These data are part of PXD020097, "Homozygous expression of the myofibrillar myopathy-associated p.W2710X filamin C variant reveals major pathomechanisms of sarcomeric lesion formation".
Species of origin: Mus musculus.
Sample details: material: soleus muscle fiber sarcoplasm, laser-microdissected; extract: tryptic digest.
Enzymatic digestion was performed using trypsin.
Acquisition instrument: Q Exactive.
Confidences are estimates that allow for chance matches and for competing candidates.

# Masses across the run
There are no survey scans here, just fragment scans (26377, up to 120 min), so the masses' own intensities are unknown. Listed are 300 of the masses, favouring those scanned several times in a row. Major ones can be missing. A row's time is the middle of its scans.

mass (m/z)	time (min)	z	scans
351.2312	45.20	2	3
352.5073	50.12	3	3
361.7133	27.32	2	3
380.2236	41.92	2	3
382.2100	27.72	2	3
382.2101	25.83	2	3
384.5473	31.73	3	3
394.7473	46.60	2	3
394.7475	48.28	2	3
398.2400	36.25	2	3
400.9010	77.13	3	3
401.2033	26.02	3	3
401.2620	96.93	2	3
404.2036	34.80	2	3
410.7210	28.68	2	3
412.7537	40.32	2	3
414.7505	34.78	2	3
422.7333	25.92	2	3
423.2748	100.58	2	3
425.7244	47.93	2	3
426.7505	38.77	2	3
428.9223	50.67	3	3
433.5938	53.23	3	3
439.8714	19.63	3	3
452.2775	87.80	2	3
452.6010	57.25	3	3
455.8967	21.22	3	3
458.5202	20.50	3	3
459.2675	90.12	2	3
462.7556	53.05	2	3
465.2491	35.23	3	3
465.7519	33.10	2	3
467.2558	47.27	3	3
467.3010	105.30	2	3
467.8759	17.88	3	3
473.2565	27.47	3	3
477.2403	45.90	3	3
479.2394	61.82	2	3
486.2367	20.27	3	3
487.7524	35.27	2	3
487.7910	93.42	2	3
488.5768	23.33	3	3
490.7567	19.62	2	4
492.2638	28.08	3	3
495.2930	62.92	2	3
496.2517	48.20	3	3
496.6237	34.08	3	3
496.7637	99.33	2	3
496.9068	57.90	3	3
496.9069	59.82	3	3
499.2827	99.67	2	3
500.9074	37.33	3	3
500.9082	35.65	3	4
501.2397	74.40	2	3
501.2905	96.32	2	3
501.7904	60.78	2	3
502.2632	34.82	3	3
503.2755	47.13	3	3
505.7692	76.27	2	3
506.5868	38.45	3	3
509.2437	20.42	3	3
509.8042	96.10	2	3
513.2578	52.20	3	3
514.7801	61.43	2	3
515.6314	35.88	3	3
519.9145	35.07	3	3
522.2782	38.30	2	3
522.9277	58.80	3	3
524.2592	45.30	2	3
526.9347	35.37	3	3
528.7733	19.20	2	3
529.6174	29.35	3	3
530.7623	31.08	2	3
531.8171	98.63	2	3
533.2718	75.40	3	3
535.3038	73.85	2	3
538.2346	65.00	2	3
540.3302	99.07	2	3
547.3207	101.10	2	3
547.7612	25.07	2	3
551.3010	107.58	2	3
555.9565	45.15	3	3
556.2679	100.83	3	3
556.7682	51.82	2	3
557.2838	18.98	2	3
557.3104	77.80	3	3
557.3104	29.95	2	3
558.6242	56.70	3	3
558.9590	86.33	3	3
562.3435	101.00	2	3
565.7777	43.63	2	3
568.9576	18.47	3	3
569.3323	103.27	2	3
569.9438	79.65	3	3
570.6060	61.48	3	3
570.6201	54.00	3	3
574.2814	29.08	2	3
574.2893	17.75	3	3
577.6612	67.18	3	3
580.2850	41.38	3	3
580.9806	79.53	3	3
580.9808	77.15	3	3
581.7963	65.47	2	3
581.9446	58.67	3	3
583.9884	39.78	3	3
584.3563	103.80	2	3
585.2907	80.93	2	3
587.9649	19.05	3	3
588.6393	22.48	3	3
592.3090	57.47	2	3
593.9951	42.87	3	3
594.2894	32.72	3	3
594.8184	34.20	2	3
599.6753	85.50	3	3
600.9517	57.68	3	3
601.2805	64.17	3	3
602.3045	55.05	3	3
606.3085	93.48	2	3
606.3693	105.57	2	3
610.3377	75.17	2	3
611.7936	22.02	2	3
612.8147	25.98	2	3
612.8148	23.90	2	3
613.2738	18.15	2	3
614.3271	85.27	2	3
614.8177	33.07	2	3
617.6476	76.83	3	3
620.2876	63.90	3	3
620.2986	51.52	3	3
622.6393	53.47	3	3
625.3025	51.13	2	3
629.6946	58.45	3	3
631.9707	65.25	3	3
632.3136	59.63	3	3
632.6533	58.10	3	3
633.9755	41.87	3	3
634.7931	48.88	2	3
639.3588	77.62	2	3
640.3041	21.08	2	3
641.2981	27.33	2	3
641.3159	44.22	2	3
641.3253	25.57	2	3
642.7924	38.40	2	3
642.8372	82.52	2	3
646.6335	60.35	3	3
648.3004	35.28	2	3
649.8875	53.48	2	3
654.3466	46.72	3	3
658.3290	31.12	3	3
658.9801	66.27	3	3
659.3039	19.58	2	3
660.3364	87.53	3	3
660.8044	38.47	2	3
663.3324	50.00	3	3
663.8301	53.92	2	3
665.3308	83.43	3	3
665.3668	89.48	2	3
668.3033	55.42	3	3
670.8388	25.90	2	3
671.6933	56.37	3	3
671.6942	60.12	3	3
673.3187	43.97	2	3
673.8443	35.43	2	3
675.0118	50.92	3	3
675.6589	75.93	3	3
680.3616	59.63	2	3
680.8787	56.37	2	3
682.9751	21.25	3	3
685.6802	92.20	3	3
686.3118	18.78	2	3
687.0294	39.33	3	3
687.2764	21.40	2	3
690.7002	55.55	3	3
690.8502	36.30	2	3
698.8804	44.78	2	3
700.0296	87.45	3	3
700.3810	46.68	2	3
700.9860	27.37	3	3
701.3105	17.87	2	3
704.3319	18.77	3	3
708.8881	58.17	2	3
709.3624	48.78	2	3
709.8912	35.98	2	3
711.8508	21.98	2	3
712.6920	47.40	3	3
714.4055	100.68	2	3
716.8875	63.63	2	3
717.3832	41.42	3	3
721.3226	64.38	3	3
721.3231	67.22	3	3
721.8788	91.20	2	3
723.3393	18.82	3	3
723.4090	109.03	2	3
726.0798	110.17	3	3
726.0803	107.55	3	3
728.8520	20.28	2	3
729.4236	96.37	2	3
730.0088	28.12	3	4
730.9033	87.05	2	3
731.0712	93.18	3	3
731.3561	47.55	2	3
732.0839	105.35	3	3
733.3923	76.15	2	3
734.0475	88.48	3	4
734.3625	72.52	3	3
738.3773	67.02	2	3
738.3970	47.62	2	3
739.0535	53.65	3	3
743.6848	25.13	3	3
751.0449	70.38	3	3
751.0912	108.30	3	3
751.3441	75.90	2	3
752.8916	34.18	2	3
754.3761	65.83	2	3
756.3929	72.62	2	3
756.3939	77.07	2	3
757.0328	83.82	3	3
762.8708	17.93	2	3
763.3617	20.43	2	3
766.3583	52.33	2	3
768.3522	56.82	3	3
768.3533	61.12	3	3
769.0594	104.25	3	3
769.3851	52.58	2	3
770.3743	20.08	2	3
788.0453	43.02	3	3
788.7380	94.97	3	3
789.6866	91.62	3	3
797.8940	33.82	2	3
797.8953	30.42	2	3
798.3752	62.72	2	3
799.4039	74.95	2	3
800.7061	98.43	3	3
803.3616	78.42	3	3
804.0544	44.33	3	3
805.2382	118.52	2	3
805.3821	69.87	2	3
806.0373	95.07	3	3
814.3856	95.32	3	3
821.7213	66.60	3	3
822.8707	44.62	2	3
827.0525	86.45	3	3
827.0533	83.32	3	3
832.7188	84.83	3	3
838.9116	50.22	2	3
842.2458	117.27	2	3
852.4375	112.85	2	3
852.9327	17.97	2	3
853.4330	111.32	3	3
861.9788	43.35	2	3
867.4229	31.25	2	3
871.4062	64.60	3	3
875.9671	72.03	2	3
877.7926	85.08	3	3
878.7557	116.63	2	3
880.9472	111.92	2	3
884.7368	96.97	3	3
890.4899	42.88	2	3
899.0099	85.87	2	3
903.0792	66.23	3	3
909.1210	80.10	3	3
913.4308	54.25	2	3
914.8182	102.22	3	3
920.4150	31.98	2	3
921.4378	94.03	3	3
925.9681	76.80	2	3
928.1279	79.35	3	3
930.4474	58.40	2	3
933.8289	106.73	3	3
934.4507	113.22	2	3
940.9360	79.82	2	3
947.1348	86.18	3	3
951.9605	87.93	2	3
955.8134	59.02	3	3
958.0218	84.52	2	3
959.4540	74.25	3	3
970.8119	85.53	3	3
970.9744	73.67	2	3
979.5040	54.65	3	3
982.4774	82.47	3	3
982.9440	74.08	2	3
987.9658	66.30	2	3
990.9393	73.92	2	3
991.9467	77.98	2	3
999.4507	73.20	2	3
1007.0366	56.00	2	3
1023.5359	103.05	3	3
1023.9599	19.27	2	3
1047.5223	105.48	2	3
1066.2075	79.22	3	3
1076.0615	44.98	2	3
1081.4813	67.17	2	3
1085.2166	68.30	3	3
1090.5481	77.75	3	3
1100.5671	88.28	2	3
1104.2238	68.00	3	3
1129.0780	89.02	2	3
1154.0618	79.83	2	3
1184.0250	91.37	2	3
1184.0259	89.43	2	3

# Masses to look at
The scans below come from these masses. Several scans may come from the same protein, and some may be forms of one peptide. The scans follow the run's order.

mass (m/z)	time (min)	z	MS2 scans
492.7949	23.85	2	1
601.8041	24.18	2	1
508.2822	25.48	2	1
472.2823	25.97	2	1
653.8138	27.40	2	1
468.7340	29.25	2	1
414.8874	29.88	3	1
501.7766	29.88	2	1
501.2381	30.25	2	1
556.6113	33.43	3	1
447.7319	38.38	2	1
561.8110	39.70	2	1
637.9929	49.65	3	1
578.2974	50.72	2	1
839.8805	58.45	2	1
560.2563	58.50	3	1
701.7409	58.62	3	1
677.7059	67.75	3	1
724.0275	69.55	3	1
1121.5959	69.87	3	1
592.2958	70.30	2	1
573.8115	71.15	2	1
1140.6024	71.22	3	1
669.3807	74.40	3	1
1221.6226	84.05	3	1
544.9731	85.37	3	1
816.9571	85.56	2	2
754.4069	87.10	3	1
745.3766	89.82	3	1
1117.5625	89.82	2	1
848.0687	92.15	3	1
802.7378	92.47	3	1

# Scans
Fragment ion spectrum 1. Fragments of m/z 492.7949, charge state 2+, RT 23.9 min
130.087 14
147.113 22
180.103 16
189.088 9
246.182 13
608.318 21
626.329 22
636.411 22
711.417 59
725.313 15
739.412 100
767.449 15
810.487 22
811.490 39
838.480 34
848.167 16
Annotated peaks:
130.09	y1-NH3
147.11	y1
246.18	y2
608.32	b5-H2O
626.33	b5
711.42	a6
739.41	b6
810.49	a7
838.48	b7
Peptide: (cam)-ESRPVIVK (confidence 25%); alternatively E(cam)SRPVIVK (confidence 5%)

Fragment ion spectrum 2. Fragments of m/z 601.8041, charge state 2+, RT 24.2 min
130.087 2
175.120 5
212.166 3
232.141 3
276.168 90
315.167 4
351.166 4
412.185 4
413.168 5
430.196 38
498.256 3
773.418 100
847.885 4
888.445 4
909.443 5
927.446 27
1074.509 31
Annotated peaks:
175.12	y1
276.17	y2
315.17	b3
412.19	b4-H2O
413.17	b4-NH3
430.20	b4
498.26	int. PLATD
773.42	y7
888.45	y8
909.44	b9-H2O
927.45	b9
1074.51	y10
Peptide: KGEDPLATDTR (confidence 99%)

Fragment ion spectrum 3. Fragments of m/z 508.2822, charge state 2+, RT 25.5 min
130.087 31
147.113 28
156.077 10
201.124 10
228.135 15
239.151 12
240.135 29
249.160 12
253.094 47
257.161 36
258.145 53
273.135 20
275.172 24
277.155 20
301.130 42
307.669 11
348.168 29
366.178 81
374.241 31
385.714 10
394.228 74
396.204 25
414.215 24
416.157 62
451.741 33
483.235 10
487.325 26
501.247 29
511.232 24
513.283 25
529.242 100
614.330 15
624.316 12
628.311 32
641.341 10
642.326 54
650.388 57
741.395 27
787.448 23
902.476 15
Annotated peaks:
130.09	y1-NH3
147.11	y1
201.12	a2
228.14	int. VQ
249.16	int. YI-CO
253.09	int. DH
257.16	y2-H2O
258.15	y2-NH3
273.14	int. HY-CO
275.17	y2
277.16	int. YI
301.13	int. HY
348.17	b3-H2O
366.18	b3
374.24	y3
385.71	y6-NH3++
394.23	y6++
414.22	int. HYI
416.16	int. DHY
451.74	y7++
487.33	y4
501.25	a4
511.23	b4-H2O
513.28	int. HYIV
529.24	b4
614.33	a5
624.32	b5-H2O
642.33	b5
650.39	y5
741.40	b6
787.45	y6
902.48	y7
Peptide: IDHYIVQK (confidence 99%)

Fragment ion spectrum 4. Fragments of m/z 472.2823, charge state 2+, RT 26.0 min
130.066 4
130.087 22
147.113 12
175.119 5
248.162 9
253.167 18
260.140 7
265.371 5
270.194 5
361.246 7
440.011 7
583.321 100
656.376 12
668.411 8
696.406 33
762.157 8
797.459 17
Annotated peaks:
130.09	y1-NH3
147.11	y1
248.16	y2
253.17	b2-NH3
270.19	b2
361.25	y3
583.32	b5
668.41	a6
696.41	b6
797.46	b7
Peptide: LRPTDITK (confidence 98%)

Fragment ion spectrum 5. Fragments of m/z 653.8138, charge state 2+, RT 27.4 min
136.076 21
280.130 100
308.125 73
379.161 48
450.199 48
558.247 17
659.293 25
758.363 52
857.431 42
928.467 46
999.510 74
Annotated peaks:
136.08	immonium Y
280.13	a2
308.13	b2
379.16	b3
450.20	b4
558.25	y4
659.29	y5
758.36	y6
857.43	y7
928.47	y8
999.51	y9
Peptide: (cam)-SYAAVVTNC(cam)HK (confidence 70%)

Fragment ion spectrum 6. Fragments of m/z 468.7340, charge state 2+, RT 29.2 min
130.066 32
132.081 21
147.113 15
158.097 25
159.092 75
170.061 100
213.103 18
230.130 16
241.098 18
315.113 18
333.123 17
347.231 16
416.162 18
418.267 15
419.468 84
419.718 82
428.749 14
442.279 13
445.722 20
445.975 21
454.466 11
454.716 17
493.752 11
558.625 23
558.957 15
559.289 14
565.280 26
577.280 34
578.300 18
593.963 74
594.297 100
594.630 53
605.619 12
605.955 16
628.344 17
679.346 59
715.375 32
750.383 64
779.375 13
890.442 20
Annotated peaks:
147.11	y1
159.09	immonium W
230.13	a2
315.11	int. ATC(cam)-H2O
333.12	int. ATC(cam)
347.23	y3
418.27	y4
578.30	y5
679.35	y6
750.38	y7
Peptide: WATC(cam)ATVK (confidence 99%)

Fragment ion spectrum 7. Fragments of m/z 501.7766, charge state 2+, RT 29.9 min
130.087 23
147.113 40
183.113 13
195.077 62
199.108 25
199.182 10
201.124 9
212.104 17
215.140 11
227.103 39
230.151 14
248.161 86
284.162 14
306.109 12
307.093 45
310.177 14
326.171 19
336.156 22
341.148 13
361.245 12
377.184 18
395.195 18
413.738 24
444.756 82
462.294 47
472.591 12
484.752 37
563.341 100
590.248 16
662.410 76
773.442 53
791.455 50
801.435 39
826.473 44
Annotated peaks:
130.09	y1-NH3
147.11	y1
183.11	int. VT-H2O
195.08	b2-NH3
199.11	int. PE-CO
201.12	int. VT
212.10	b2
215.14	int. TI
227.10	int. PE
230.15	y2-H2O
248.16	y2
326.17	int. PEV
341.15	b3
361.25	y3
444.76	y8++
462.29	y4
563.34	y5
662.41	y6
773.44	y7-H2O
791.46	y7
Peptide: NPEVTTITK (confidence 99%)

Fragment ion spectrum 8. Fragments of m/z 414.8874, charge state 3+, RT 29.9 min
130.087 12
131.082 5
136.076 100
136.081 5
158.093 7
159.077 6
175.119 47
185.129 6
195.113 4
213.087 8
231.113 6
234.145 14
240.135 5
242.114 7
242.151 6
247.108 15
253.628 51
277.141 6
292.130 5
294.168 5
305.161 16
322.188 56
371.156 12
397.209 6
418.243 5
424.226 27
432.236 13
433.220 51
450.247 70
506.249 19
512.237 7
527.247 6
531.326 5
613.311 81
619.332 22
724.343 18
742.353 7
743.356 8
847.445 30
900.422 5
Annotated peaks:
131.08	int. TG-CO
136.08	immonium Y
158.09	y1-NH3
159.08	int. TG
175.12	y1
242.15	b5-H2O++
292.13	int. YQ
305.16	y2-NH3
322.19	y2
397.21	b7++
432.24	y3-H2O
433.22	y3-NH3
450.25	y3
613.31	y4
724.34	y5-H2O
742.35	y5
900.42	y7
Peptide: LKTGTEYQFR (confidence 99%)
Further peaks fit a co-eluting peptide: HRPDLIDYSK [z=3] - y2 234.15, b2 294.17, b4 506.25, y4 512.24, b5 619.33, b7 847.45

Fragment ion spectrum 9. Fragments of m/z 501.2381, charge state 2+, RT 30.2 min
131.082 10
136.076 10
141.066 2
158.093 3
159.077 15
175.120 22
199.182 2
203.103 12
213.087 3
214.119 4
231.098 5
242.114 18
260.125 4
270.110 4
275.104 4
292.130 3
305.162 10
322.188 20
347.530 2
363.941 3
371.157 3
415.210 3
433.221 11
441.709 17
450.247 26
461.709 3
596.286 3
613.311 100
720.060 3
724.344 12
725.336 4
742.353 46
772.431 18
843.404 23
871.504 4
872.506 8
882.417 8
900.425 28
Relative to scan 8, the neutral mass is about 241.18 Da lighter. Shared peaks include that scan's y1, y2, y3, y4, y5 and y7.
Annotated peaks:
131.08	a2
136.08	immonium Y
141.07	b2-H2O
158.09	y1-NH3
159.08	b2
175.12	y1
203.10	int. TE-CO
213.09	int. TE-H2O
231.10	int. TE
242.11	b3-H2O
260.13	b3
292.13	int. YQ
305.16	y2-NH3
322.19	y2
371.16	b4-H2O
433.22	y3-NH3
441.71	y7-H2O++
450.25	y3
596.29	y4-NH3
613.31	y4
724.34	y5-H2O
742.35	y5
843.40	y6
882.42	y7-H2O
900.43	y7
Peptide: TGTEYQFR (confidence 99%)

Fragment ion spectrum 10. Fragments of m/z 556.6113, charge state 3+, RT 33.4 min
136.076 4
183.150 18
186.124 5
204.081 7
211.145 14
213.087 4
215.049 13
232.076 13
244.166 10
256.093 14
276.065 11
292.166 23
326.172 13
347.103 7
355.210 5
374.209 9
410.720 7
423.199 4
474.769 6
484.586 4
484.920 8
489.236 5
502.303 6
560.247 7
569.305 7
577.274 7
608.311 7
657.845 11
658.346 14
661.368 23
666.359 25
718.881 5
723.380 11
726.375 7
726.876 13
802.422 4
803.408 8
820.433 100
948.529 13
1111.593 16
Annotated peaks:
136.08	immonium Y
183.15	int. PI-CO
204.08	a2
211.15	int. PI
213.09	int. DP
232.08	b2
244.17	y2
276.07	int. C(cam)D
292.17	int. YK
326.17	int. DPI
347.10	b3
374.21	int. PIY
410.72	y8++
423.20	int. PPNN
474.77	y9++
489.24	int. DPIY
502.30	int. PIYK
569.31	y5
577.27	int. PGPPNN
661.37	y12++
666.36	y6
718.88	y13++
723.38	y7
803.41	y8-NH3
820.43	y8
948.53	y9
1111.59	y10
Peptide: AC(cam)DPIYKPGPPNNPK (confidence 99%)

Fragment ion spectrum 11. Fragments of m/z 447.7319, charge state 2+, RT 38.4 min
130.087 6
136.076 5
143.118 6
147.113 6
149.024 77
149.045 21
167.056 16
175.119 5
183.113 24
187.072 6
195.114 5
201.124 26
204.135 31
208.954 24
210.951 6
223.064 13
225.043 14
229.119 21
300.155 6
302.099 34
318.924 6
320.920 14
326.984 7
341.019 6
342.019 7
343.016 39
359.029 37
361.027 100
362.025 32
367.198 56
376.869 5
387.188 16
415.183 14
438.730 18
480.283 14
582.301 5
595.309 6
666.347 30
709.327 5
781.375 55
Annotated peaks:
130.09	y1-NH3
136.08	immonium Y
147.11	y1
201.12	a2
204.14	y2
229.12	b2
300.16	b3
302.10	int. DAD
367.20	y3
387.19	a4
415.18	b4
438.73	p-H2O++
480.28	y4
595.31	y5
666.35	y6
781.38	y7
Peptide: IDADIYGK (confidence 99%)

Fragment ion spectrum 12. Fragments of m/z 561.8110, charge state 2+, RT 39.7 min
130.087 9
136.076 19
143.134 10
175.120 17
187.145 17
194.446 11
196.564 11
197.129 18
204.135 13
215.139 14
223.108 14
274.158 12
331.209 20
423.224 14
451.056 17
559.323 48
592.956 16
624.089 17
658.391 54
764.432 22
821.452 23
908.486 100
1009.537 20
Annotated peaks:
136.08	immonium Y
175.12	y1
187.15	a2
197.13	b2-H2O
215.14	b2
331.21	y2
559.32	y4
658.39	y5
821.45	y6
908.49	y7
1009.54	y8
Peptide: ITSYVVEK(fo)R (confidence 90%)

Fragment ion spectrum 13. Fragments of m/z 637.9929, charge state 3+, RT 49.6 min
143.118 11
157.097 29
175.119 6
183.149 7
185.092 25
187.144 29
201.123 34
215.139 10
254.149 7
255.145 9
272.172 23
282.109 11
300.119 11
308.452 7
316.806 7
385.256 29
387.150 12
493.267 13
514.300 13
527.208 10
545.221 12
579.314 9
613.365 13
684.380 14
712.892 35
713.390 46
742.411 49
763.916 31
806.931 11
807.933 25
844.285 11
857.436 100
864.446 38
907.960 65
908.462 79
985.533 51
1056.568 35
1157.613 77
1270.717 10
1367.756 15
Annotated peaks:
157.10	a2
175.12	y1
185.09	b2
187.14	int. IT-CO
215.14	int. IT
255.15	y2-NH3
272.17	y2
282.11	b3-H2O
300.12	b3
385.26	y3
387.15	b4
493.27	y8++
514.30	y4
527.21	b6-H2O
545.22	b6
579.31	y10++
613.37	y5
684.38	y12++
712.89	y13++
713.39	y13++ 13C
742.41	y6
806.93	y15++
857.44	y7
864.45	y16++
907.96	y17++
908.46	y17++ 13C
985.53	y8
1056.57	y9
1157.61	y10
1367.76	y12
Peptide: PSDSTGPITAKDEVELPR (confidence 99%)

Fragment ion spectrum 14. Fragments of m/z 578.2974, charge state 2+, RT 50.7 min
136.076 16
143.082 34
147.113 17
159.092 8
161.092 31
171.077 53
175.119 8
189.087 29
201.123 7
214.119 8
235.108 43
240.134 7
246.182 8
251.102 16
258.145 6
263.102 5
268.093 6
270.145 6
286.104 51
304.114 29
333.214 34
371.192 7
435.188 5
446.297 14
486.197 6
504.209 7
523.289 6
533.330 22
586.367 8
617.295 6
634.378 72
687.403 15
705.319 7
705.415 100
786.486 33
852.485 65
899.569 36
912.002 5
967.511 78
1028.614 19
Annotated peaks:
147.11	y1
161.09	a2
171.08	b2-H2O
189.09	b2
201.12	int. SL
235.11	int. DF-CO
246.18	y2
263.10	int. DF
286.10	b3-H2O
304.11	b3
333.21	y3
435.19	int. TDFA
446.30	y4
504.21	b5-H2O
533.33	y5
634.38	y6
687.40	y7-H2O
705.42	y7
852.49	y8
967.51	y9
Peptide: STDFATSLSVK (confidence 99%)

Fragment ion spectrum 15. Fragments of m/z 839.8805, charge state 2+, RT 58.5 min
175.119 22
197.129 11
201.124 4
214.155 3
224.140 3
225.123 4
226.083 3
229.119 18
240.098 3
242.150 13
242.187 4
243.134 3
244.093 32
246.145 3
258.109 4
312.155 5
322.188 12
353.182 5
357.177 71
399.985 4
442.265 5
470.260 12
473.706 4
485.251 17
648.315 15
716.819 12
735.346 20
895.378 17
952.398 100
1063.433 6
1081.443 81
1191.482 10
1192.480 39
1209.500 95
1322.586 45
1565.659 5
Annotated peaks:
175.12	y1
201.12	a2
214.16	int. QL-CO
229.12	b2
240.10	int. QE-H2O
242.15	int. QL
244.09	int. DQ
258.11	int. QE
322.19	y2
357.18	b3
442.27	a4
470.26	b4
485.25	y3
648.32	y4
716.82	y11-H2O++
735.35	y5
895.38	y6
952.40	y7
1063.43	y8-H2O
1081.44	y8
1191.48	y9-H2O
1192.48	y9-NH3
1209.50	y9
1322.59	y10
1565.66	y12
Peptide: IDQLQEGC(cam)SYYFR (confidence 90%); alternatively IENLQEGC(cam)SYYFR (confidence 10%)

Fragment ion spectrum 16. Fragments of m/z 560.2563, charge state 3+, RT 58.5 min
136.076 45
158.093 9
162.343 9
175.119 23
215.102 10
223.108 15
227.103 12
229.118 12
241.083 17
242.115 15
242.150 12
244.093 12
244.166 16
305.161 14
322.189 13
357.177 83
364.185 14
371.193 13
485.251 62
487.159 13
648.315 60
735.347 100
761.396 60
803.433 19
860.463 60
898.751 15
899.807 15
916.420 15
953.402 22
The same neutral mass as scan 15, at another charge and at about the same time. Recurring here: scan 15's b2, b3, y1, y2, y3, y4 and y5.
Annotated peaks:
136.08	immonium Y
158.09	y1-NH3
175.12	y1
229.12	b2
242.15	int. QL
244.09	int. DQ
305.16	y2-NH3
322.19	y2
357.18	b3
371.19	int. LQE
485.25	y3
648.32	y4
735.35	y5
Peptide: IDQLQEGC(cam)SYYFR (confidence 98%)

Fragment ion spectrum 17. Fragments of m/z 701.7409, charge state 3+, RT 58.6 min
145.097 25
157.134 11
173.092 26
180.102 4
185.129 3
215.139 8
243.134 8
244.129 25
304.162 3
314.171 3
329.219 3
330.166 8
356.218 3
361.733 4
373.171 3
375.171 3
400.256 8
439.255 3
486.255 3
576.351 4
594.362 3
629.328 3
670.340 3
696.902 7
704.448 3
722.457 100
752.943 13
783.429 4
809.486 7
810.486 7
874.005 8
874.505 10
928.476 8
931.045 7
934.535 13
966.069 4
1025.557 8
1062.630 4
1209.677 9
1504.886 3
Annotated peaks:
145.10	a2
157.13	int. AI-CO
173.09	b2
185.13	int. AI
215.14	int. IT
243.13	int. IE
244.13	b3
314.17	int. AIE
330.17	int. TLD
356.22	int. IEI
361.73	y7++
400.26	y4
486.26	b5
576.35	int. PPKGPV
722.46	y7
752.94	y14++
809.49	y15++
874.01	y16++
874.51	y16++ 13C
934.54	y9
966.07	y18++
1062.63	y10
1504.89	y14
Peptide: TAAIEIITLDKPDPPKGPVK (confidence 90%)

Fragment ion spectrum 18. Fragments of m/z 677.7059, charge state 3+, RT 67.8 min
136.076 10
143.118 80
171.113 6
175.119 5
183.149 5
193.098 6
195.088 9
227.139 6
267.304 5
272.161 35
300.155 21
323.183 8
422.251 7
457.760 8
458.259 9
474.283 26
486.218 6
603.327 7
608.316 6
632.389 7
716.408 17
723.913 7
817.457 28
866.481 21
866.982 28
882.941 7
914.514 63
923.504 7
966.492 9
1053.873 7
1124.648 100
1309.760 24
Annotated peaks:
143.12	a1
171.11	b1
175.12	y1
195.09	int. HG
272.16	a2
300.16	b2
323.18	int. HGK
422.25	int. VHGK
457.76	y7++
458.26	y7++ 13C
474.28	y3
486.22	b4
603.33	y4
716.41	y5
723.91	y12++
817.46	y6
866.48	y15++
866.98	y15++ 13C
914.51	y7
1124.65	y9
1309.76	y11
Peptide: (cam)-LEADVHGKPLPTIEWLR (confidence 85%)

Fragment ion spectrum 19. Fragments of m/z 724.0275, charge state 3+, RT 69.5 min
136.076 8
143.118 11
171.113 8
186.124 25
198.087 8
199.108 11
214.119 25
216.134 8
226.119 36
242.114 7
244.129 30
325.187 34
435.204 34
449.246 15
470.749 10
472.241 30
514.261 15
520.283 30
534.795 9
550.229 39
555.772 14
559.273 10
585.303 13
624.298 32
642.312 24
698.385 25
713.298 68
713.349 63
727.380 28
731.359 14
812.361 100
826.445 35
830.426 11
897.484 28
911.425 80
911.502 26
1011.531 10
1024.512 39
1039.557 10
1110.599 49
Annotated peaks:
136.08	immonium Y
143.12	int. AV-CO
171.11	int. AV
186.12	int. VN-CO
214.12	int. VN
216.13	a2
226.12	b2-H2O
244.13	b2
325.19	b3-H2O
435.20	y3
472.24	b4
550.23	y4
559.27	b5
642.31	b6-H2O
713.30	y5
713.35	b7-H2O
731.36	b7
812.36	y6
830.43	b8
911.43	y7
1024.51	y8
Peptide: (cam)-VSVESTAVNTTLVVYDC(cam)QK (confidence 75%)

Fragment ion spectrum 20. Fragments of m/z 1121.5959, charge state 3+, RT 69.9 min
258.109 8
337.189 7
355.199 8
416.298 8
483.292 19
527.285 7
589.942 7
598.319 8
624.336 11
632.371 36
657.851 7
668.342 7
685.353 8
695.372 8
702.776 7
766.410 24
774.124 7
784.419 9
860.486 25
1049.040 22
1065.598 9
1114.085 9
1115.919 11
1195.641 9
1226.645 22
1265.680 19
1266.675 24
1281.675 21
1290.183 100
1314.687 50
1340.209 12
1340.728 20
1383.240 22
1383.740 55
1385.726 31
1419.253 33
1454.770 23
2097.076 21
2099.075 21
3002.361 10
Annotated peaks:
258.11	int. GEA
337.19	int. KPE-H2O
355.20	int. KPE
416.30	y3
483.29	int. PGTVK
527.29	b6
598.32	b7
632.37	y5
657.85	y11++
685.35	b8
766.41	b9-H2O
784.42	b9
860.49	y7
1049.04	y18++
1115.92	p-NH3+++
1281.68	y23-NH3++
1290.18	y23++
1314.69	y11
1383.24	y25++
1383.74	y25++ 13C
1385.73	y12
2097.08	y18
Peptide: VGLGEAASVPGTVKPEDKLEAPELDLDSELRK (confidence 90%)

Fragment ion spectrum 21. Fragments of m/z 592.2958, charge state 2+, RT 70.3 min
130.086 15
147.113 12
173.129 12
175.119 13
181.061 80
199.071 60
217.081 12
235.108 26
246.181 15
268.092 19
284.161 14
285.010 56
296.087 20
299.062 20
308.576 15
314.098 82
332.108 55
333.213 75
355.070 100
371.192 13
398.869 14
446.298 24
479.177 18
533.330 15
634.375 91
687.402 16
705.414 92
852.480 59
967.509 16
Relative to scan 14, the neutral mass is about 28.00 Da heavier. The peaks in common include scan 14's y2, y3, y4, y5, y6, y7, y8 and y9. Shifted by that mass: that scan's b2 to 217.08, b3 to 332.11.
Annotated peaks:
130.09	y1-NH3
147.11	y1
199.07	b2-H2O
217.08	b2
246.18	y2
314.10	b3-H2O
332.11	b3
333.21	y3
446.30	y4
479.18	b4
533.33	y5
634.38	y6
687.40	y7-H2O
705.41	y7
852.48	y8
967.51	y9
Peptide: (fo)-STDFATSLSVK (confidence 90%)

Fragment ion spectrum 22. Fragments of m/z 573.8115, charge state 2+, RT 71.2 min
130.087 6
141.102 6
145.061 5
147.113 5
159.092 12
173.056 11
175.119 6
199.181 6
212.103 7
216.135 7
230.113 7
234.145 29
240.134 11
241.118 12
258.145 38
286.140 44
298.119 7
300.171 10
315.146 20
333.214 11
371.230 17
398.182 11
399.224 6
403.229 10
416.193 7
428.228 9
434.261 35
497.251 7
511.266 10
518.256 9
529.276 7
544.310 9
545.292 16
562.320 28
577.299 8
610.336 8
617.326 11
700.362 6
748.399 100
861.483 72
Annotated peaks:
130.09	y1-NH3
145.06	a2
147.11	y1
159.09	immonium W
173.06	b2
212.10	int. QT-H2O
216.14	y2-H2O
230.11	int. QT
234.15	y2
258.15	a3
286.14	b3
300.17	int. LW
315.15	int. WQ
333.21	y3
371.23	a4
398.18	int. WQT-H2O
399.22	b4
416.19	int. WQT
428.23	int. LWQ
434.26	y4
529.28	int. LWQT
544.31	y5-H2O
545.29	y5-NH3
562.32	y5
748.40	y6
861.48	y7
Peptide: N(deam)GILWQTVSK (confidence 98%)

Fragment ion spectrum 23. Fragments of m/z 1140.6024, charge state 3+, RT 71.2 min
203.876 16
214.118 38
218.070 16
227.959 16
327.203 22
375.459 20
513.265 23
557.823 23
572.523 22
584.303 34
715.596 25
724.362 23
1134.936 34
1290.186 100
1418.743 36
Annotated peaks:
214.12	b2
327.20	b3
513.27	b5
584.30	b6
724.36	b8-H2O
1134.94	p-NH3+++
1290.19	y23++
1418.74	y26++
Peptide: (cam)-VGLGEAASVPGTVKPEDKLEAPELDLDSELRK (confidence 40%)

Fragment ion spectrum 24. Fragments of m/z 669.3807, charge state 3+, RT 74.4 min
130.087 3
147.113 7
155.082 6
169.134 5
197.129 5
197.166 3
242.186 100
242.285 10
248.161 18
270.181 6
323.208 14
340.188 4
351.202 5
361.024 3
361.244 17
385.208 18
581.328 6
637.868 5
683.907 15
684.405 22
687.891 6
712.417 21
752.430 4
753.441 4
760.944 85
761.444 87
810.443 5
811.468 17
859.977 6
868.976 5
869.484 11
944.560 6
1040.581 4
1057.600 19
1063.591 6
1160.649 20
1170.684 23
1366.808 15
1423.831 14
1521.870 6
Against scan 4, this peptide measures about 1062.57 Da heavier. Shared peaks include that scan's y1, y2 and y3.
Annotated peaks:
130.09	y1-NH3
147.11	y1
155.08	int. PG
169.13	int. PV-CO
197.13	int. PV
242.19	a2
248.16	y2
270.18	b2
351.20	int. PGPV
361.24	y3
385.21	b3
683.91	y12++
684.41	y12++ 13C
712.42	y13++
752.43	y14-NH3++
760.94	y14++
761.44	y14++ 13C
811.47	y15++
859.98	y16-H2O++
868.98	y16++
1040.58	y9-NH3
1057.60	y9
1170.68	y10
1366.81	y12
1423.83	y13
Peptide: (cam)-VLDTPGPVLNLRPTDITK (confidence 70%)

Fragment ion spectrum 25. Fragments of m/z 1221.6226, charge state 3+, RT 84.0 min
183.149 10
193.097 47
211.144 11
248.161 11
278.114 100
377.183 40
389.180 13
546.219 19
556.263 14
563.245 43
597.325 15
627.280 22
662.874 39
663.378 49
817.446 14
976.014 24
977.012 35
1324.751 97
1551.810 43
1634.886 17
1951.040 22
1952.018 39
Annotated peaks:
183.15	int. PL-CO
193.10	a1
211.14	int. PL
248.16	y2
278.11	b2
377.18	b3
556.26	int. PLESE
563.25	b5
627.28	int. PYGPPD
662.87	y12++
663.38	y12++ 13C
817.45	y15++
976.01	y18++
1324.75	y12
1951.04	y18
Peptide: (cam)-YGVGEPLESEPVLAVDPYGPPDPPKNPEVTTITK (confidence 40%)

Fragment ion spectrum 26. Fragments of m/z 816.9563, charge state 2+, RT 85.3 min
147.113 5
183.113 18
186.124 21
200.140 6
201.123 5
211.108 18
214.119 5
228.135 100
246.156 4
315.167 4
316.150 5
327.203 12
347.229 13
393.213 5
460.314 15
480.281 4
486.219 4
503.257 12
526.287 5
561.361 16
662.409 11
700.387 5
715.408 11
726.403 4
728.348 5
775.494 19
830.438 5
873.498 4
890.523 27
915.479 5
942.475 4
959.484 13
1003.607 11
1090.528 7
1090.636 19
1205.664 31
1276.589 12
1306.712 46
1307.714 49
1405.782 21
Annotated peaks:
147.11	y1
183.11	int. VT-H2O
186.12	int. NV-CO
200.14	a2
201.12	int. VT
211.11	b2-NH3
214.12	int. NV
228.14	b2
315.17	int. NVT
316.15	int. VTD
327.20	b3
347.23	y3
460.31	y4
561.36	y5
662.41	y6
775.49	y7
873.50	y8-NH3
890.52	y8
1003.61	y9
1090.64	y10
1205.66	y11
1306.71	y12
1307.71	y12 13C
1405.78	y13
Peptide: INVTDSLDLTTLSIK (confidence 99%)

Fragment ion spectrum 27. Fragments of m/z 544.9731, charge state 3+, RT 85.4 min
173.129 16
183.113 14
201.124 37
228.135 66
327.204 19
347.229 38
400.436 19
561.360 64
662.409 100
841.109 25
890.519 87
The same neutral mass as scan 26, in a different charge state and at about the same time. Recurring here: that scan's b2, b3, y3, y5, y6 and y8.
Annotated peaks:
173.13	int. VT-CO
183.11	int. VT-H2O
201.12	int. VT
228.14	b2
327.20	b3
347.23	y3
561.36	y5
662.41	y6
890.52	y8
Peptide: INVTDSLDLTTLSIK (confidence 90%)

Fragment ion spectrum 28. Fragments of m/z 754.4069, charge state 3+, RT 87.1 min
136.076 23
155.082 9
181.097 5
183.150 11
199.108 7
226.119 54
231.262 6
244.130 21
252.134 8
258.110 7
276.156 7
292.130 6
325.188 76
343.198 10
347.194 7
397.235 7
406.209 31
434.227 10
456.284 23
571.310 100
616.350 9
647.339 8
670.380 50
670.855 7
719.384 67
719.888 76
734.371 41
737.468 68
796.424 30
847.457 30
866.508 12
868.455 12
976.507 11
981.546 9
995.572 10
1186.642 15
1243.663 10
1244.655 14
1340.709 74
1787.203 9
Annotated peaks:
155.08	int. PG
226.12	b2-H2O
244.13	b2
252.13	int. PGP
276.16	y2
325.19	b3-H2O
343.20	b3
347.19	y3
406.21	int. PGPPG
434.23	y4
456.28	b4
571.31	b5
647.34	y6
670.38	b6
670.86	y13++
719.38	y14++
719.89	y14++ 13C
734.37	y7
796.42	y16++
847.46	y8
976.51	y9
1186.64	y11
1243.66	y12
1340.71	y13
Peptide: (cam)-VSVLDVPGPPGPIEISNVSAEK (confidence 75%)

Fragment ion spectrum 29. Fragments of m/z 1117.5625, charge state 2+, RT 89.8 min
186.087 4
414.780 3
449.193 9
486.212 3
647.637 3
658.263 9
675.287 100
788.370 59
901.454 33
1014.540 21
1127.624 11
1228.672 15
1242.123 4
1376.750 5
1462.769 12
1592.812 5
Annotated peaks:
186.09	b2
449.19	y3
658.26	y5-NH3
675.29	y5
788.37	y6
901.45	y7
1014.54	y8
1127.62	y9
1228.67	y10
1462.77	y12
Peptide: ANIENTESFTLLIIPEC(cam)NR (confidence 99%)

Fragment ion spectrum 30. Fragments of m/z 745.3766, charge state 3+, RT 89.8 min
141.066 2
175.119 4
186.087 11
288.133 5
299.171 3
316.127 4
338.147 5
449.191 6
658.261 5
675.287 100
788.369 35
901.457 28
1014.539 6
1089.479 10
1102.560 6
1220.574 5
Same neutral mass as scan 29, at another charge and at about the same time. Recurring here: scan 29's b2, y3, y5, y6, y7 and y8.
Annotated peaks:
175.12	y1
186.09	b2
299.17	b3
338.15	y5++
449.19	y3
658.26	y5-NH3
675.29	y5
788.37	y6
901.46	y7
1014.54	y8
1089.48	b10-H2O
1220.57	b11
Peptide: ANIENTESFTLLIIPEC(cam)NR (confidence 90%)

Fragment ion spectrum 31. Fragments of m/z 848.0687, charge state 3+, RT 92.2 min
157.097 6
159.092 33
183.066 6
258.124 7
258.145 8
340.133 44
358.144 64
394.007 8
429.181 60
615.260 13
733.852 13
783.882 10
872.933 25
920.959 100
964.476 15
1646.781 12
Annotated peaks:
159.09	immonium W
258.12	int. AW
258.15	y2-H2O
340.13	b3-H2O
358.14	b3
429.18	b4
615.26	b5
920.96	y17++
964.48	y18++
Peptide: C(pyrocam)TLAWSPPLQDGGSDISHYVVEK (confidence 40%)

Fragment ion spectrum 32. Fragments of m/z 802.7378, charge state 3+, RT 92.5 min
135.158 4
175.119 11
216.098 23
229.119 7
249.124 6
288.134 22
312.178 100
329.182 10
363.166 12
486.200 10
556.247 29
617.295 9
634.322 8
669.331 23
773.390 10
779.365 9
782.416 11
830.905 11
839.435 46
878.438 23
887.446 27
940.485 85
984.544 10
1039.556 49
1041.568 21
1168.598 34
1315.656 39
Annotated peaks:
175.12	y1
216.10	int. TN
229.12	int. ID
249.12	int. FT
288.13	b3-H2O
312.18	y2
329.18	int. TNI
363.17	int. FTN
556.25	y4
617.30	b6-NH3
634.32	b6
669.33	y5
782.42	y6
839.44	y7
878.44	y15-NH3++
940.49	y8
1039.56	y9
1168.60	y10
1315.66	y11
Peptide: ASFTNIIDTQFEVTGLLEDHR (confidence 99%)

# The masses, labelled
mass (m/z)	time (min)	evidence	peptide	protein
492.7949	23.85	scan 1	(cam)-ESRPVIVK (only a guess)	Ttn, if the peptide is right
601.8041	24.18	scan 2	KGEDPLATDTR	Ttn
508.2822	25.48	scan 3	IDHYIVQK	Ttn
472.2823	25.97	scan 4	LRPTDITK	Ttn
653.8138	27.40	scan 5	(cam)-SYAAVVTNC(cam)HK (uncertain)	Ttn, if the peptide is right
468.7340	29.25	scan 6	WATC(cam)ATVK	Ttn
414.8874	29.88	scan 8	LKTGTEYQFR	Ttn
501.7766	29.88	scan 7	NPEVTTITK	Ttn
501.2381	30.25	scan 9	TGTEYQFR	Ttn
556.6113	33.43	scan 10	AC(cam)DPIYKPGPPNNPK	Ttn
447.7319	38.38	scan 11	IDADIYGK	Ttn
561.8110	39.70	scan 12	ITSYVVEK(fo)R	Ttn
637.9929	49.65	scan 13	PSDSTGPITAKDEVELPR	Ttn
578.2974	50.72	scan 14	STDFATSLSVK	Ttn
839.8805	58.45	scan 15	IDQLQEGC(cam)SYYFR	Ttn
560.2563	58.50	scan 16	IDQLQEGC(cam)SYYFR	Ttn
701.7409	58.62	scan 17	TAAIEIITLDKPDPPKGPVK	Ttn
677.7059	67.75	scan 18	(cam)-LEADVHGKPLPTIEWLR	Ttn
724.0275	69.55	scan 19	(cam)-VSVESTAVNTTLVVYDC(cam)QK (uncertain)	Ttn, if the peptide is right
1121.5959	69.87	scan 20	VGLGEAASVPGTVKPEDKLEAPELDLDSELRK	Ttn
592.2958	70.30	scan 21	(fo)-STDFATSLSVK	Ttn
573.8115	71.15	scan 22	N(deam)GILWQTVSK	Ttn
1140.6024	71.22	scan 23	(cam)-VGLGEAASVPGTVKPEDKLEAPELDLDSELRK (only a guess)	Ttn, if the peptide is right
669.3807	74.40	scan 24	(cam)-VLDTPGPVLNLRPTDITK (uncertain)	Ttn, if the peptide is right
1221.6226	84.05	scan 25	(cam)-YGVGEPLESEPVLAVDPYGPPDPPKNPEVTTITK (only a guess)	Ttn, if the peptide is right
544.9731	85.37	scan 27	INVTDSLDLTTLSIK	Ttn
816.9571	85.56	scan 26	INVTDSLDLTTLSIK	Ttn
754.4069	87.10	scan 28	(cam)-VSVLDVPGPPGPIEISNVSAEK (uncertain)	Ttn, if the peptide is right
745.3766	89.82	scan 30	ANIENTESFTLLIIPEC(cam)NR	Ttn
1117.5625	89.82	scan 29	ANIENTESFTLLIIPEC(cam)NR	Ttn
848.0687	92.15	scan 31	C(pyrocam)TLAWSPPLQDGGSDISHYVVEK (only a guess)	Ttn, if the peptide is right
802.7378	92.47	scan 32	ASFTNIIDTQFEVTGLLEDHR	Ttn

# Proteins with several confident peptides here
- Scans 2, 3, 4, 6, 7, 8, 9, 10, 11, 12, 13, 14, 15, 16, 17, 18, 20, 21, 22, 26, 27, 29, 30 and 32: 20 peptides of Titin (Ttn, A2ASS6). These scans cover residues 21807-21817, 22610-22628, 22663-22670, 23090-23099, 23177-23185, 23376-23383, 23449-23457, 23884-23891, 24277-24297, 24352-24359, 24383-24393, 24620-24634, 24883-24895, 25065-25079, 25101-25120, 25176-25185, 25396-25413, 25434-25450 and 25790-25821 of its 35213 residues. Scans 1, 5, 19, 23, 24, 25, 28 and 31 may belong here too.